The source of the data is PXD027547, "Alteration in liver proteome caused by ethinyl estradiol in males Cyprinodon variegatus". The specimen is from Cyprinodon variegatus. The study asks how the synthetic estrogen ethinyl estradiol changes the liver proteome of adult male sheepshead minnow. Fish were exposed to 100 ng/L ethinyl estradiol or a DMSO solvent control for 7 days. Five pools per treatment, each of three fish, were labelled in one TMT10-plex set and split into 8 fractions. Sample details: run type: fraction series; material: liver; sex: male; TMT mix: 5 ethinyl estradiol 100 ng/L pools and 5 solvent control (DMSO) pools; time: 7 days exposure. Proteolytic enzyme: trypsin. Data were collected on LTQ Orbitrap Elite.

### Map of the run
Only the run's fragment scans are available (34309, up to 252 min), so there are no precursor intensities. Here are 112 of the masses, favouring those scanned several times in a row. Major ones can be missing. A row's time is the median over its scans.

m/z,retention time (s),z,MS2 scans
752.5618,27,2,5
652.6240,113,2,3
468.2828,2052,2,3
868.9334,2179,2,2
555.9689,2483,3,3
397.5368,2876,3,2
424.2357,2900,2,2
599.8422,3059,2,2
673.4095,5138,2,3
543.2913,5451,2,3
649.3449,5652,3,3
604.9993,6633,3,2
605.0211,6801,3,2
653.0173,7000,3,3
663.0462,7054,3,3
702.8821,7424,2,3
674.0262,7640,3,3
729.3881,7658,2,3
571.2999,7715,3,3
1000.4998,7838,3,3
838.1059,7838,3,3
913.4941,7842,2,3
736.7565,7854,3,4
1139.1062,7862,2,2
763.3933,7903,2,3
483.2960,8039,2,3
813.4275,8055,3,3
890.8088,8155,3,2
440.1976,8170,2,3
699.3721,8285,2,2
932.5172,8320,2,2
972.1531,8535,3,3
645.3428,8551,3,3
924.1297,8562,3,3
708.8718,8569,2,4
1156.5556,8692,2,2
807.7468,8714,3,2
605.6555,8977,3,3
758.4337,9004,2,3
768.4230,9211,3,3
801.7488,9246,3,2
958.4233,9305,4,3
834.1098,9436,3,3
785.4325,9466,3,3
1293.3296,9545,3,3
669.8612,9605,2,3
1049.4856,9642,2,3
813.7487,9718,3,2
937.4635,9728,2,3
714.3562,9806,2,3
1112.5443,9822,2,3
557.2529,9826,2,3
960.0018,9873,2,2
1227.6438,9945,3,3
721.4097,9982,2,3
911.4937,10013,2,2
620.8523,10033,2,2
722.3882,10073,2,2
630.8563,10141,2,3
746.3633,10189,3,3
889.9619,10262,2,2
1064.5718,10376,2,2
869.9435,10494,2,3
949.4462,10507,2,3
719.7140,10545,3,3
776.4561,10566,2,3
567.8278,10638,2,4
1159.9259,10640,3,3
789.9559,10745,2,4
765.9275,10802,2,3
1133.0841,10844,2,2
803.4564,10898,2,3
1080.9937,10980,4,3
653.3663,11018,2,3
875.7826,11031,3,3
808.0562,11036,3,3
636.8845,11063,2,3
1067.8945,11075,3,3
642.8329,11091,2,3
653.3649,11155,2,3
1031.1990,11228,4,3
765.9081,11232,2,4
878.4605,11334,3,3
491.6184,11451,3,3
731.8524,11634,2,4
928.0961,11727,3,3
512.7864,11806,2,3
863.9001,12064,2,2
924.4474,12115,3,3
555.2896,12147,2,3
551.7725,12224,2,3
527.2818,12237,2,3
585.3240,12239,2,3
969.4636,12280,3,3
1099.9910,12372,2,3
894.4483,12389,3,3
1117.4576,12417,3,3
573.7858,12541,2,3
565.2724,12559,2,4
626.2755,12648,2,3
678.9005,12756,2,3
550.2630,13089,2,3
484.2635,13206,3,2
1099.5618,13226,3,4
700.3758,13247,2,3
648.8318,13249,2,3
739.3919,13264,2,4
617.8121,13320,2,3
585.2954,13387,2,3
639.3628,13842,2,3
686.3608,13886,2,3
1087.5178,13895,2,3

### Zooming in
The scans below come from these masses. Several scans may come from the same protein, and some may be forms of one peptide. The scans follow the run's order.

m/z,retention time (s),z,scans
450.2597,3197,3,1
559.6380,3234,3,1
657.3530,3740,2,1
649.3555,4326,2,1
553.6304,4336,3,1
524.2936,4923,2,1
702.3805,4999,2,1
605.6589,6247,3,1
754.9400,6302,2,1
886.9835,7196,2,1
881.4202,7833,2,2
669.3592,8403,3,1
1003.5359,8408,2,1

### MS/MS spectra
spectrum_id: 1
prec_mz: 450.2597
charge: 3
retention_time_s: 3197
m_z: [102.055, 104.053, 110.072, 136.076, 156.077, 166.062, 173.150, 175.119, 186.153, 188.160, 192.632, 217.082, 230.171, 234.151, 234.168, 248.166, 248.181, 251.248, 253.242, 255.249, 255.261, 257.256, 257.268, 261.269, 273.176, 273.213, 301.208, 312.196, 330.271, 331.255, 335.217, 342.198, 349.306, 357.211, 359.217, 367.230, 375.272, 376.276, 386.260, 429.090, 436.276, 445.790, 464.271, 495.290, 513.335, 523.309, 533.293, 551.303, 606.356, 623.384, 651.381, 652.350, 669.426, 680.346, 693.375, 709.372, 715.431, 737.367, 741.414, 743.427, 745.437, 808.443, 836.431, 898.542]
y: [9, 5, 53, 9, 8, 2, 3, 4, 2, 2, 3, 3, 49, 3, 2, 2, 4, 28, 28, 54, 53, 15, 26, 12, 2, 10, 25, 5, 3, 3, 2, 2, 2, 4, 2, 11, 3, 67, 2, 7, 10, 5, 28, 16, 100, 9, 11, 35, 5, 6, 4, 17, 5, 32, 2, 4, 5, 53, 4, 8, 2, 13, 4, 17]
Top candidate: (tmt)-AYSEGVHK(tmt)
Confidence: 99%
Identified fragments: 102.055 (imm E) | 110.072 (imm H) | 136.076 (imm Y) | 217.082 (internal SE) | 230.171 (whole tag) | 273.213 (a(1)) | 301.208 (b(1)) | 335.217 (y(4) 2+) | 376.276 (y(1)) | 436.276 (a(2)) | 464.271 (b(2)) | 513.335 (y(2)) | 523.309 (a(3)) | 533.293 (b(3)-H2O) | 551.303 (b(3)) | 652.350 (a(4)) | 669.426 (y(4)) | 680.346 (b(4)) | 709.372 (a(5)) | 737.367 (b(5)) | 808.443 (a(6)) | 836.431 (b(6))

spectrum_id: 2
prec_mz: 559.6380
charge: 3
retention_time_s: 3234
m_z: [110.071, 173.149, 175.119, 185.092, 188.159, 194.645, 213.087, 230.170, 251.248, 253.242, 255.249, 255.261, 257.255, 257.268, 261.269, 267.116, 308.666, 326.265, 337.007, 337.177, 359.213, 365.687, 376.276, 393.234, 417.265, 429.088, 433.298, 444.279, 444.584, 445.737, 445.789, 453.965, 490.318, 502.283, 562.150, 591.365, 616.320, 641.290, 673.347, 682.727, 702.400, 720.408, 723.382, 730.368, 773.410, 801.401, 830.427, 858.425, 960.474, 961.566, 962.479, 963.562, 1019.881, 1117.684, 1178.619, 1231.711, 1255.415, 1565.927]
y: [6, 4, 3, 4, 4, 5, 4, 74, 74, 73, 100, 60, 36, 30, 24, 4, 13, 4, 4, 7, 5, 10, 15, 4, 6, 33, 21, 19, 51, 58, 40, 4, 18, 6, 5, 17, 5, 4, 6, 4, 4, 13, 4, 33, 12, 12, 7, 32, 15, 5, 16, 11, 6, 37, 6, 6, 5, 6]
Top candidate: (tmt)-GSAGGGGGAGVETGGK(tmt)
Confidence: 99%
Identified fragments: 230.170 (whole tag) | 376.276 (y(1)) | 417.265 (a(3)) | 433.298 (y(2)) | 490.318 (y(3)) | 502.283 (b(4)) | 591.365 (y(4)) | 616.320 (b(6)) | 673.347 (b(7)) | 702.400 (y(5)-H2O) | 720.408 (y(5)) | 730.368 (b(8)) | 773.410 (a(9)) | 801.401 (b(9)) | 830.427 (a(10)) | 858.425 (b(10))

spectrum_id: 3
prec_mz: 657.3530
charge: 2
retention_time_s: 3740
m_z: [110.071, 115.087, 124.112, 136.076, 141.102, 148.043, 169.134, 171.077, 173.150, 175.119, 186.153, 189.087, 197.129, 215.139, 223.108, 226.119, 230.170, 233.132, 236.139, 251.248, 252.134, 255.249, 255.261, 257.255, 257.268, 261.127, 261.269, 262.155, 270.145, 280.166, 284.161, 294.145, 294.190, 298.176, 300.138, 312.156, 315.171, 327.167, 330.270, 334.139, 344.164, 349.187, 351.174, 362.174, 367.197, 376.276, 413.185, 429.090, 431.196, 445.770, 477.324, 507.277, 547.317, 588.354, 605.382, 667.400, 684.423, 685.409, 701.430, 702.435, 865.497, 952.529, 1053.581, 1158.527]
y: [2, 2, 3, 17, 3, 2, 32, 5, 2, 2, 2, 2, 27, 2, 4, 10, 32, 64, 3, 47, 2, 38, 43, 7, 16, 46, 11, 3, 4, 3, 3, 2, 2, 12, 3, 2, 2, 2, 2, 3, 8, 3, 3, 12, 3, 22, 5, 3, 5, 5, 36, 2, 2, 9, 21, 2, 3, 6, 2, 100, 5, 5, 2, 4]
Top candidate: M(ox)LTSYPQTK(tmt)
Confidence: 99%
Identified fragments: 136.076 (imm Y) | 171.077 (internal TS-H2O) | 189.087 (internal TS) | 197.129 (b(2)-CH4SO) | 215.139 (internal LT) | 226.119 (internal PQ) | 230.170 (whole tag) | 233.132 (a(2)) | 261.127 (b(2)) | 298.176 (b(3)-CH4SO) | 327.167 (internal PQT) | 344.164 (b(3)-H2O) | 362.174 (b(3)) | 376.276 (y(1)) | 431.196 (b(4)-H2O) | 477.324 (y(2)) | 588.354 (y(3)-NH3) | 605.382 (y(3)) | 684.423 (y(4)-H2O) | 685.409 (y(4)-NH3) | 702.435 (y(4)) | 865.497 (y(5)) | 952.529 (y(6)) | 1053.581 (y(7))

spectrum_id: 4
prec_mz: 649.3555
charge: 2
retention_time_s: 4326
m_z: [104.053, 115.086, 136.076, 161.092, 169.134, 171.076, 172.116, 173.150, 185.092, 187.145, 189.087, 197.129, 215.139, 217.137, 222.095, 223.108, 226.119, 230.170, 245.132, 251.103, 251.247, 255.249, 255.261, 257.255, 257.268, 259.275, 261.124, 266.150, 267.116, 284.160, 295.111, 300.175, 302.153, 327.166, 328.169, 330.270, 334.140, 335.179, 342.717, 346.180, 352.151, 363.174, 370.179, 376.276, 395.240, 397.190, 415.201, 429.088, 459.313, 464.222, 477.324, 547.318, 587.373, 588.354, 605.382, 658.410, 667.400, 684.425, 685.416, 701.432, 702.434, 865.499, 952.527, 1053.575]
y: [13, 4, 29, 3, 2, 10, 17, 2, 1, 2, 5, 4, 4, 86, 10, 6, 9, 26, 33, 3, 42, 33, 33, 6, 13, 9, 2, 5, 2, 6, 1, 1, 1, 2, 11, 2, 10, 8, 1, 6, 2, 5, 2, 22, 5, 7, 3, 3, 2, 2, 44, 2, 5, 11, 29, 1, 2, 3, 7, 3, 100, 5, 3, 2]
Against scan 3, this peptide measures about 15.99 Da lighter. The peaks in common include that scan's y(1), y(2), y(3), y(4), y(5), y(6) and y(7). Shifted by that mass: scan 3's b(2) to 245.132, b(3) to 346.180.
Top candidate: MLTSYPQTK(tmt)
Confidence: 99%
Identified fragments: 104.053 (imm M) | 136.076 (imm Y) | 161.092 (internal TS-CO) | 171.076 (internal TS-H2O) | 187.145 (internal LT-CO) | 189.087 (internal TS) | 197.129 (internal LT-H2O) | 215.139 (internal LT) | 217.137 (a(2)) | 223.108 (internal SY-CO) | 226.119 (internal PQ) | 230.170 (whole tag) | 245.132 (b(2)) | 251.103 (internal SY) | 261.124 (internal YP) | 327.166 (internal PQT) | 328.169 (b(3)-H2O) | 334.140 (internal TSY-H2O) | 342.717 (y(4)-H2O 2+) | 346.180 (b(3)) | 352.151 (internal TSY) | 376.276 (y(1)) | 415.201 (b(4)-H2O) | 459.313 (y(2)-H2O) | 477.324 (y(2)) | 587.373 (y(3)-H2O) | 588.354 (y(3)-NH3) | 605.382 (y(3)) | 684.425 (y(4)-H2O) | 702.434 (y(4)) | 865.499 (y(5)) | 952.527 (y(6)) | 1053.575 (y(7))

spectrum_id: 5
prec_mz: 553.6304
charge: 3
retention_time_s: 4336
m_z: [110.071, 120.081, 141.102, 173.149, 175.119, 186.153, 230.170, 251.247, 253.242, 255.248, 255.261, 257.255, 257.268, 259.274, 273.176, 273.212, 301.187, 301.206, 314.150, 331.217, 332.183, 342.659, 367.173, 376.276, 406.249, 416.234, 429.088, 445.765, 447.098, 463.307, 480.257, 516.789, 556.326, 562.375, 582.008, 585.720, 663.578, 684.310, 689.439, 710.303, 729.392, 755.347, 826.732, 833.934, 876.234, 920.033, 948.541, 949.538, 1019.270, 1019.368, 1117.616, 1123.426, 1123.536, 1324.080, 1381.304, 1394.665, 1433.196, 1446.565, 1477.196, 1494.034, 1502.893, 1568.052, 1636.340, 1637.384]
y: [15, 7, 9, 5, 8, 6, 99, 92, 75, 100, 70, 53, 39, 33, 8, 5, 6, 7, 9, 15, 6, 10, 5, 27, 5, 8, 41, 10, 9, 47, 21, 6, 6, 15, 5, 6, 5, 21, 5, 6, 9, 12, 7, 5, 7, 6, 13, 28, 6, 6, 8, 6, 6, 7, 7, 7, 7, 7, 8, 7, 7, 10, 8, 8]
Top candidate: HGATIM(ox)GAVGDAVSK(tmt)
Confidence: 99%
Identified fragments: 110.071 (imm H) | 230.170 (whole tag) | 273.176 (y(3)-NH3 2+) | 314.150 (b(6) 2+) | 342.659 (b(7) 2+) | 367.173 (b(4)) | 376.276 (y(1)) | 463.307 (y(2)) | 480.257 (b(5)) | 562.375 (y(3)) | 684.310 (b(7)) | 755.347 (b(8))

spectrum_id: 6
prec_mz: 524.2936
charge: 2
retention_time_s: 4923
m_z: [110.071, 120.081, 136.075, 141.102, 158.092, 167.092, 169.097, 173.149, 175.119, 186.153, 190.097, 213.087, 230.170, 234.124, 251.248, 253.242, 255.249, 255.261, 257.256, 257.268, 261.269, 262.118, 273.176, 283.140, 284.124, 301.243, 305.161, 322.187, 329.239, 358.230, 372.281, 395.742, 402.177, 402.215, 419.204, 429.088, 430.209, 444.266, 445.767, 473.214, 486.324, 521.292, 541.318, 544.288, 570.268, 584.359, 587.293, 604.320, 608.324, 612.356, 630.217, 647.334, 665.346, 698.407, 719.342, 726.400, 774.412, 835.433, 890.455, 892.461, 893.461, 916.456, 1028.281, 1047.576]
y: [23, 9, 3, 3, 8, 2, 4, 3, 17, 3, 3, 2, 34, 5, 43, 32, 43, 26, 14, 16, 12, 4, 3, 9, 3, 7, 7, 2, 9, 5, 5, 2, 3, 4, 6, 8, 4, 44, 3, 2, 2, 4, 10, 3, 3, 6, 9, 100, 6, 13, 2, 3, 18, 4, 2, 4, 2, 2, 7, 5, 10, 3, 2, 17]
Top candidate: (tmt)-VDPANFR
Confidence: 99%
Identified fragments: 120.081 (imm F) | 158.092 (y(1)-NH3) | 175.119 (y(1)) | 230.170 (whole tag) | 283.140 (internal PAN) | 284.124 (internal DPA) | 301.243 (a(1)) | 305.161 (y(2)-NH3) | 322.187 (y(2)) | 329.239 (b(1)) | 419.204 (y(3)-NH3) | 430.209 (internal PANF) | 444.266 (b(2)) | 541.318 (b(3)) | 584.359 (a(4)) | 587.293 (y(5)-NH3) | 604.320 (y(5)) | 612.356 (b(4)) | 698.407 (a(5)) | 719.342 (y(6)) | 726.400 (b(5)) | 1047.576 (parent)

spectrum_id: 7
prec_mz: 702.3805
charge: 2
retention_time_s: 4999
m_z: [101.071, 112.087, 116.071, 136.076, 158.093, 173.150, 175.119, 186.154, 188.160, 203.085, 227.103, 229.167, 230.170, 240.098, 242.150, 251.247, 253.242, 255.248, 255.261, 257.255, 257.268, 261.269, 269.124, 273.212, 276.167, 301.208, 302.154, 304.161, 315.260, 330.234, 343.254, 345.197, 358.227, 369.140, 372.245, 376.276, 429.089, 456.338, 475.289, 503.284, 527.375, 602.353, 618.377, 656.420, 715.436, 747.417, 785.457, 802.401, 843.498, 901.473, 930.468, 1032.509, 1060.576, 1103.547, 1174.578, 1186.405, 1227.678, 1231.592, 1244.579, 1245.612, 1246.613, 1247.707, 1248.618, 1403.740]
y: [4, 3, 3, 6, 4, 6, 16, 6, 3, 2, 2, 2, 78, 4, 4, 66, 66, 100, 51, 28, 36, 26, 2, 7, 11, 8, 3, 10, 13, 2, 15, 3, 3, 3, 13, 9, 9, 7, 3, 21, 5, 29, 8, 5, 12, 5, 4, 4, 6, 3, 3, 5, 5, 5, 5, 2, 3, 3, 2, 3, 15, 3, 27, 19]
Top candidate: (tmt)-AAMVLQQEER
Confidence: 99%
Identified fragments: 101.071 (imm Q) | 112.087 (imm R-NH3) | 158.093 (y(1)-NH3) | 175.119 (y(1)) | 230.170 (whole tag) | 273.212 (a(1)) | 301.208 (b(1)) | 304.161 (y(2)) | 372.245 (b(2)) | 475.289 (a(3)) | 503.284 (b(3)) | 602.353 (b(4)) | 715.436 (b(5)) | 802.401 (y(6)) | 843.498 (b(6)) | 901.473 (y(7)) | 1032.509 (y(8)) | 1103.547 (y(9))

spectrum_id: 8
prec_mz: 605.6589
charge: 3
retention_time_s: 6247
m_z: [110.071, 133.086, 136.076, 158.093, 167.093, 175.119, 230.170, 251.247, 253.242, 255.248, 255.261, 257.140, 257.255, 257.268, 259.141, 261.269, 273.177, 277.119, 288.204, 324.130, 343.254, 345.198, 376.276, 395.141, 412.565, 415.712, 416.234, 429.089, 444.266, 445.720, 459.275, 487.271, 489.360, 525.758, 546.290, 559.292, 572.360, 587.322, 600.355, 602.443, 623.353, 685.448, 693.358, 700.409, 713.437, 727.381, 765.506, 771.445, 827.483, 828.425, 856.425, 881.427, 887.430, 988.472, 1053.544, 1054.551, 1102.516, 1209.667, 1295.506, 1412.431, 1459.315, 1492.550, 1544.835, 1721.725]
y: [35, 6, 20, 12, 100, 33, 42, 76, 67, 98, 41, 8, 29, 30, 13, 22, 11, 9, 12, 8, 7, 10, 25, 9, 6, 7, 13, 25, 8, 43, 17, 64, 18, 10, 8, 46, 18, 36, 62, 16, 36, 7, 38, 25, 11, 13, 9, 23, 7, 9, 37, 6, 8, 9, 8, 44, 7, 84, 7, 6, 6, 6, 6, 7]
Top candidate: (tmt)-EGALLNTGHFEELR
Confidence: 99%
Identified fragments: 110.071 (imm H) | 158.093 (y(1)-NH3) | 175.119 (y(1)) | 230.170 (whole tag) | 288.204 (y(2)) | 415.712 (y(6) 2+) | 416.234 (b(2)) | 459.275 (a(3)) | 487.271 (b(3)) | 546.290 (y(4)) | 572.360 (a(4)) | 600.355 (b(4)) | 685.448 (a(5)) | 693.358 (y(5)) | 713.437 (b(5)) | 827.483 (b(6)) | 887.430 (y(7)) | 988.472 (y(8)) | 1102.516 (y(9))

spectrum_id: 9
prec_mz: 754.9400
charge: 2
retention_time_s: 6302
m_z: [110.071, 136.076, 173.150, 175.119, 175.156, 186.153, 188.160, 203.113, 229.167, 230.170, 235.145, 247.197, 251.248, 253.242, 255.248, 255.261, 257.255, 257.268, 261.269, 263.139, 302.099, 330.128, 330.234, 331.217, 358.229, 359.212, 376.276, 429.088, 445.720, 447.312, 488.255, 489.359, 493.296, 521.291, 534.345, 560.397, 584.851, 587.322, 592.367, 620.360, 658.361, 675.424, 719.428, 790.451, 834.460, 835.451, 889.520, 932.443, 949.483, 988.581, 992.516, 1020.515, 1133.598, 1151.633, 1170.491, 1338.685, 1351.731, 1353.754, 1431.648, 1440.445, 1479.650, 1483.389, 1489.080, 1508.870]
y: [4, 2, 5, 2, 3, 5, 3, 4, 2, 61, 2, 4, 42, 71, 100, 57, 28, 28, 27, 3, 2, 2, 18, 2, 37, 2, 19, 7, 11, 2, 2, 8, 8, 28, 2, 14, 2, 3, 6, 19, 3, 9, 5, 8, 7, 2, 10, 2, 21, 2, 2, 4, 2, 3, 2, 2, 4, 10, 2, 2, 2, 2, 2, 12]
Top candidate: (tmt)-QYVVDDALK(tmt)
Confidence: 99%
Identified fragments: 136.076 (imm Y) | 230.170 (whole tag) | 302.099 (internal DDA) | 330.128 (internal VDD) | 330.234 (a(1)) | 358.229 (b(1)) | 376.276 (y(1)) | 489.359 (y(2)) | 493.296 (a(2)) | 521.291 (b(2)) | 560.397 (y(3)) | 592.367 (a(3)) | 620.360 (b(3)) | 675.424 (y(4)) | 719.428 (b(4)) | 790.451 (y(5)) | 834.460 (b(5)) | 889.520 (y(6)) | 949.483 (b(6)) | 988.581 (y(7)) | 1020.515 (b(7)) | 1133.598 (b(8)) | 1508.870 (parent)

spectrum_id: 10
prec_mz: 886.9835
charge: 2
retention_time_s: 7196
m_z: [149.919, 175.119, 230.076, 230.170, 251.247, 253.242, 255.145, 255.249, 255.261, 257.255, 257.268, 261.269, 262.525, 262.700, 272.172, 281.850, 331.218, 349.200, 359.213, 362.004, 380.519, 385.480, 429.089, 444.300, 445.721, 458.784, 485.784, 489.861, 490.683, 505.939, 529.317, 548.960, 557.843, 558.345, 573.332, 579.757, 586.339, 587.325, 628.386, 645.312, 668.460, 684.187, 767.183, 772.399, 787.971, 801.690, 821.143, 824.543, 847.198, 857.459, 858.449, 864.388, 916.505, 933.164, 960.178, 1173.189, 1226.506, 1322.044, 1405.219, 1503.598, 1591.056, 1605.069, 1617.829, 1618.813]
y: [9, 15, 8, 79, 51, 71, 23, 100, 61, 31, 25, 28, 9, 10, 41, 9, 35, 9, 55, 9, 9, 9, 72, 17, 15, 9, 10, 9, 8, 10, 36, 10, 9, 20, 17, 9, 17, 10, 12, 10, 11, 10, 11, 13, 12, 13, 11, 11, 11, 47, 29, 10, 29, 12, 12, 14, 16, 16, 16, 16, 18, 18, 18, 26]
Top candidate: (tmt)-ELGVNDITESTIPR
Confidence: 99%
Identified fragments: 175.119 (y(1)) | 230.170 (whole tag) | 255.145 (y(2)-NH3) | 272.172 (y(2)) | 331.218 (a(1)) | 359.213 (b(1)) | 444.300 (a(2)) | 529.317 (b(3)) | 573.332 (y(5)) | 628.386 (b(4)) | 857.459 (b(6)) | 916.505 (y(8))

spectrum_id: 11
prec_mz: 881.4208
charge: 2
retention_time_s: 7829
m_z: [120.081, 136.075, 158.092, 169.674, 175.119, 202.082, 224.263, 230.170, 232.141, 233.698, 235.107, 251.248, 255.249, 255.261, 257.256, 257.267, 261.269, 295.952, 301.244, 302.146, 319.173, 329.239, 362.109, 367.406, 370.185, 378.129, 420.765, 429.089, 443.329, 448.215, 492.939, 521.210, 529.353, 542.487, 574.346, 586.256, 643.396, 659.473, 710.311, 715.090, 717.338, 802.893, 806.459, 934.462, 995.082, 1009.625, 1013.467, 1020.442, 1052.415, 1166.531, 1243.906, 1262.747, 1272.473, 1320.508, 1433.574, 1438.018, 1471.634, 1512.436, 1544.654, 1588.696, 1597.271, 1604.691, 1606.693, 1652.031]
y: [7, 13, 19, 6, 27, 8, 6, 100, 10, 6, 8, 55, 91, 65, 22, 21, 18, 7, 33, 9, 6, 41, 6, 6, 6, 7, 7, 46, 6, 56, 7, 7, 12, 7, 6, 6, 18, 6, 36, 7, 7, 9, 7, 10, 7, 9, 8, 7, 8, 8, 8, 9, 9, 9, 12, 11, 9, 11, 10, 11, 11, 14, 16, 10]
Top candidate: (tmt)-VISNYMDFDESGR
Confidence: 99%
Identified fragments: 120.081 (imm F) | 136.075 (imm Y) | 158.092 (y(1)-NH3) | 175.119 (y(1)) | 230.170 (whole tag) | 232.141 (y(2)) | 301.244 (a(1)) | 302.146 (y(3)-NH3) | 319.173 (y(3)) | 329.239 (b(1)) | 378.129 (internal DFD) | 448.215 (y(4)) | 529.353 (b(3)) | 643.396 (b(4)) | 710.311 (y(6)) | 806.459 (b(5)) | 1320.508 (y(11))

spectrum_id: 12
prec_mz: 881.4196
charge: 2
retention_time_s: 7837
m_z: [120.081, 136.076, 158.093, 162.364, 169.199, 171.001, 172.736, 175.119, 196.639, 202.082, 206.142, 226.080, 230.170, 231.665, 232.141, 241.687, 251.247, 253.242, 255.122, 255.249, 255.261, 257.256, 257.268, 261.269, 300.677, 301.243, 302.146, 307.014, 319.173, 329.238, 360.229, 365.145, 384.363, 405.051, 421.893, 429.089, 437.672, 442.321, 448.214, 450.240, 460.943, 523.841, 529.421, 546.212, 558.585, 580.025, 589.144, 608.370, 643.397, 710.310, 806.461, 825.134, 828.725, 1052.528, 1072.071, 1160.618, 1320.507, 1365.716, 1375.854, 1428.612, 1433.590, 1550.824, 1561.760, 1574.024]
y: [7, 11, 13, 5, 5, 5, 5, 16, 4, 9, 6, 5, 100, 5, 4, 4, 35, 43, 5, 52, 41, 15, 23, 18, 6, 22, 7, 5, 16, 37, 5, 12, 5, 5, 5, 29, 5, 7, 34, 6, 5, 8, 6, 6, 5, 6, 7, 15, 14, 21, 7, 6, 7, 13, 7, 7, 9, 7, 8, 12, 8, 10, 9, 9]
Same precursor as scan 11 and at about the same time. Recurring here: scan 11's b(4), b(5), y(1), y(2), y(3), y(4), y(6) and y(11).
Top candidate: (tmt)-VISNYMDFDESGR
Confidence: 99%
Identified fragments: 120.081 (imm F) | 136.076 (imm Y) | 158.093 (y(1)-NH3) | 175.119 (y(1)) | 230.170 (whole tag) | 232.141 (y(2)) | 301.243 (a(1)) | 302.146 (y(3)-NH3) | 319.173 (y(3)) | 329.238 (b(1)) | 365.145 (internal SNY) | 442.321 (b(2)) | 448.214 (y(4)) | 546.212 (y(5)-NH3) | 643.397 (b(4)) | 710.310 (y(6)) | 806.461 (b(5)) | 1052.528 (b(7)) | 1320.507 (y(11)) | 1433.590 (y(12))

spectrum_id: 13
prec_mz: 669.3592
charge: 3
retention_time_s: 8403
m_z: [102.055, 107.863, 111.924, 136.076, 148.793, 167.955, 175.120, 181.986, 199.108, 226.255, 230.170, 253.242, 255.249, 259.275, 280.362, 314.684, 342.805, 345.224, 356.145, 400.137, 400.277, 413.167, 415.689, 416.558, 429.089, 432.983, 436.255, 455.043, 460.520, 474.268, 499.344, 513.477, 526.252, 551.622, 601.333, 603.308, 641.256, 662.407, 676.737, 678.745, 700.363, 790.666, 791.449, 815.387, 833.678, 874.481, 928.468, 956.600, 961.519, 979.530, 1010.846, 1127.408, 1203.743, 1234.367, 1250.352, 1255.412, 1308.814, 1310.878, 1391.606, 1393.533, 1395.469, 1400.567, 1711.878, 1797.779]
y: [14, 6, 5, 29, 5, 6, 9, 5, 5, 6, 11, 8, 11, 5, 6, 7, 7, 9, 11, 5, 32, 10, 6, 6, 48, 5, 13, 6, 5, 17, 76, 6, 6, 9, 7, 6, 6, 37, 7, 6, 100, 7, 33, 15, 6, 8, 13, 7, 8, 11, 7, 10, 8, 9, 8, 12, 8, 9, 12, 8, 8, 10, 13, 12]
Top candidate: (tmt)-GLVYETSVLDPEEGIR
Confidence: 99%
Identified fragments: 102.055 (imm E) | 136.076 (imm Y) | 175.120 (y(1)) | 230.170 (whole tag) | 345.224 (y(3)) | 356.145 (internal PEE) | 400.277 (b(2)) | 413.167 (internal PEEG) | 474.268 (y(4)) | 499.344 (b(3)) | 526.252 (internal PEEGI) | 603.308 (y(5)) | 662.407 (b(4)) | 700.363 (y(6)) | 791.449 (b(5)) | 815.387 (y(7)) | 874.481 (b(6)-H2O) | 928.468 (y(8)) | 961.519 (b(7)-H2O) | 979.530 (b(7))

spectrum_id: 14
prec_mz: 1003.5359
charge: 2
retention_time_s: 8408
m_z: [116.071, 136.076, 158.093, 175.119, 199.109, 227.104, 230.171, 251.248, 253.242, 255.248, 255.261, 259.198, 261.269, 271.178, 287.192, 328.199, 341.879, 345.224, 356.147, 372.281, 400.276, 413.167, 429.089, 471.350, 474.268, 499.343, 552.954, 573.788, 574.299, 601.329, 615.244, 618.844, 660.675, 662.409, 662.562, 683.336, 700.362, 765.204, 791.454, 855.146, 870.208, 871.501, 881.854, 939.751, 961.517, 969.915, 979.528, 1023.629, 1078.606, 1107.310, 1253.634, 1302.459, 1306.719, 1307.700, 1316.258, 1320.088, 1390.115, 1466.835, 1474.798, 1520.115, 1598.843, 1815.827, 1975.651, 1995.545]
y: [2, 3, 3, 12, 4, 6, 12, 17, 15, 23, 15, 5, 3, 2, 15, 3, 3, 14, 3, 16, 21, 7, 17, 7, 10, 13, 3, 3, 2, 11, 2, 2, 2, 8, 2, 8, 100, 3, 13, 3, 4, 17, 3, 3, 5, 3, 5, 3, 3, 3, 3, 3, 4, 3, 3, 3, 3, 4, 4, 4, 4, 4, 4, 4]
The same neutral mass as scan 13, in a different charge state and at about the same time. Shared peaks include that scan's b(3), b(4), b(5), b(7), y(1), y(3), y(4) and y(6).
Top candidate: (tmt)-GLVYETSVLDPEEGIR
Confidence: 99%
Identified fragments: 136.076 (imm Y) | 158.093 (y(1)-NH3) | 175.119 (y(1)) | 199.109 (internal PE-CO) | 227.104 (internal PE) | 230.171 (whole tag) | 259.198 (a(1)) | 271.178 (y(2)-NH3) | 287.192 (b(1)) | 328.199 (y(3)-NH3) | 345.224 (y(3)) | 356.147 (internal PEE) | 372.281 (a(2)) | 400.276 (b(2)) | 413.167 (internal PEEG) | 471.350 (a(3)) | 474.268 (y(4)) | 499.343 (b(3)) | 662.409 (b(4)) | 683.336 (y(6)-NH3) | 700.362 (y(6)) | 791.454 (b(5)) | 961.517 (b(7)-H2O) | 979.528 (b(7)) | 1078.606 (b(8)) | 1306.719 (b(10))

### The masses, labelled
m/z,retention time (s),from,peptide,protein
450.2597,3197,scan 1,(tmt)-AYSEGVHK(tmt),Citrate synthase (A0A3Q2GG68)
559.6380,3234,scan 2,(tmt)-GSAGGGGGAGVETGGK(tmt),Aly/REF export factor (A0A3Q2FWZ7)
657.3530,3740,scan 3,M(ox)LTSYPQTK(tmt),Hemoglobin subunit alpha-A (A0A3Q2D3G2) (or a close relative)
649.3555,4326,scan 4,MLTSYPQTK(tmt),Hemoglobin subunit alpha-A (A0A3Q2D3G2) (or a close relative)
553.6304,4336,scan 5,HGATIM(ox)GAVGDAVSK(tmt),Hemoglobin subunit alpha-A (A0A3Q2D3G2) (or a close relative)
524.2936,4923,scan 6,(tmt)-VDPANFR,Hemoglobin subunit alpha-A (A0A3Q2D3G2) (or a close relative)
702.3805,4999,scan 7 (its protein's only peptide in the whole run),(tmt)-AAMVLQQEER,"Splicing factor 3b, subunit 2 (A0A3Q2DP68) (rests on one peptide)"
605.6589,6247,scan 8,(tmt)-EGALLNTGHFEELR,5'-nucleotidase (A0A3Q2D5Q3)
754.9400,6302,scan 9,(tmt)-QYVVDDALK(tmt),Motile sperm domain containing 2 (A0A3Q2EAX3)
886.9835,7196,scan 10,(tmt)-ELGVNDITESTIPR,Motile sperm domain containing 2 (A0A3Q2EAX3)
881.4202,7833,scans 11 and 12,(tmt)-VISNYMDFDESGR,5'-nucleotidase (A0A3Q2D5Q3)
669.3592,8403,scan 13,(tmt)-GLVYETSVLDPEEGIR,Citrate synthase (A0A3Q2GG68)
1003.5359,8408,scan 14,(tmt)-GLVYETSVLDPEEGIR,Citrate synthase (A0A3Q2GG68)

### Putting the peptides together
- Scans 1, 13 and 14: 2 peptides of Citrate synthase (A0A3Q2GG68). These scans cover residues 80-95 and 187-194 of its 469 residues.
- Scans 3, 4, 5 and 6: 3 peptides of Hemoglobin subunit alpha-A (A0A3Q2D3G2). These scans cover residues 33-41, 60-74 and 95-101 of its 143 residues.
- Scans 8, 11 and 12: 2 peptides of 5'-nucleotidase (A0A3Q2D5Q3). These scans cover residues 194-206 and 222-235 of its 307 residues.
- Scans 9 and 10: 2 peptides of Motile sperm domain containing 2 (A0A3Q2EAX3). These scans cover residues 59-67 and 78-91 of its 523 residues.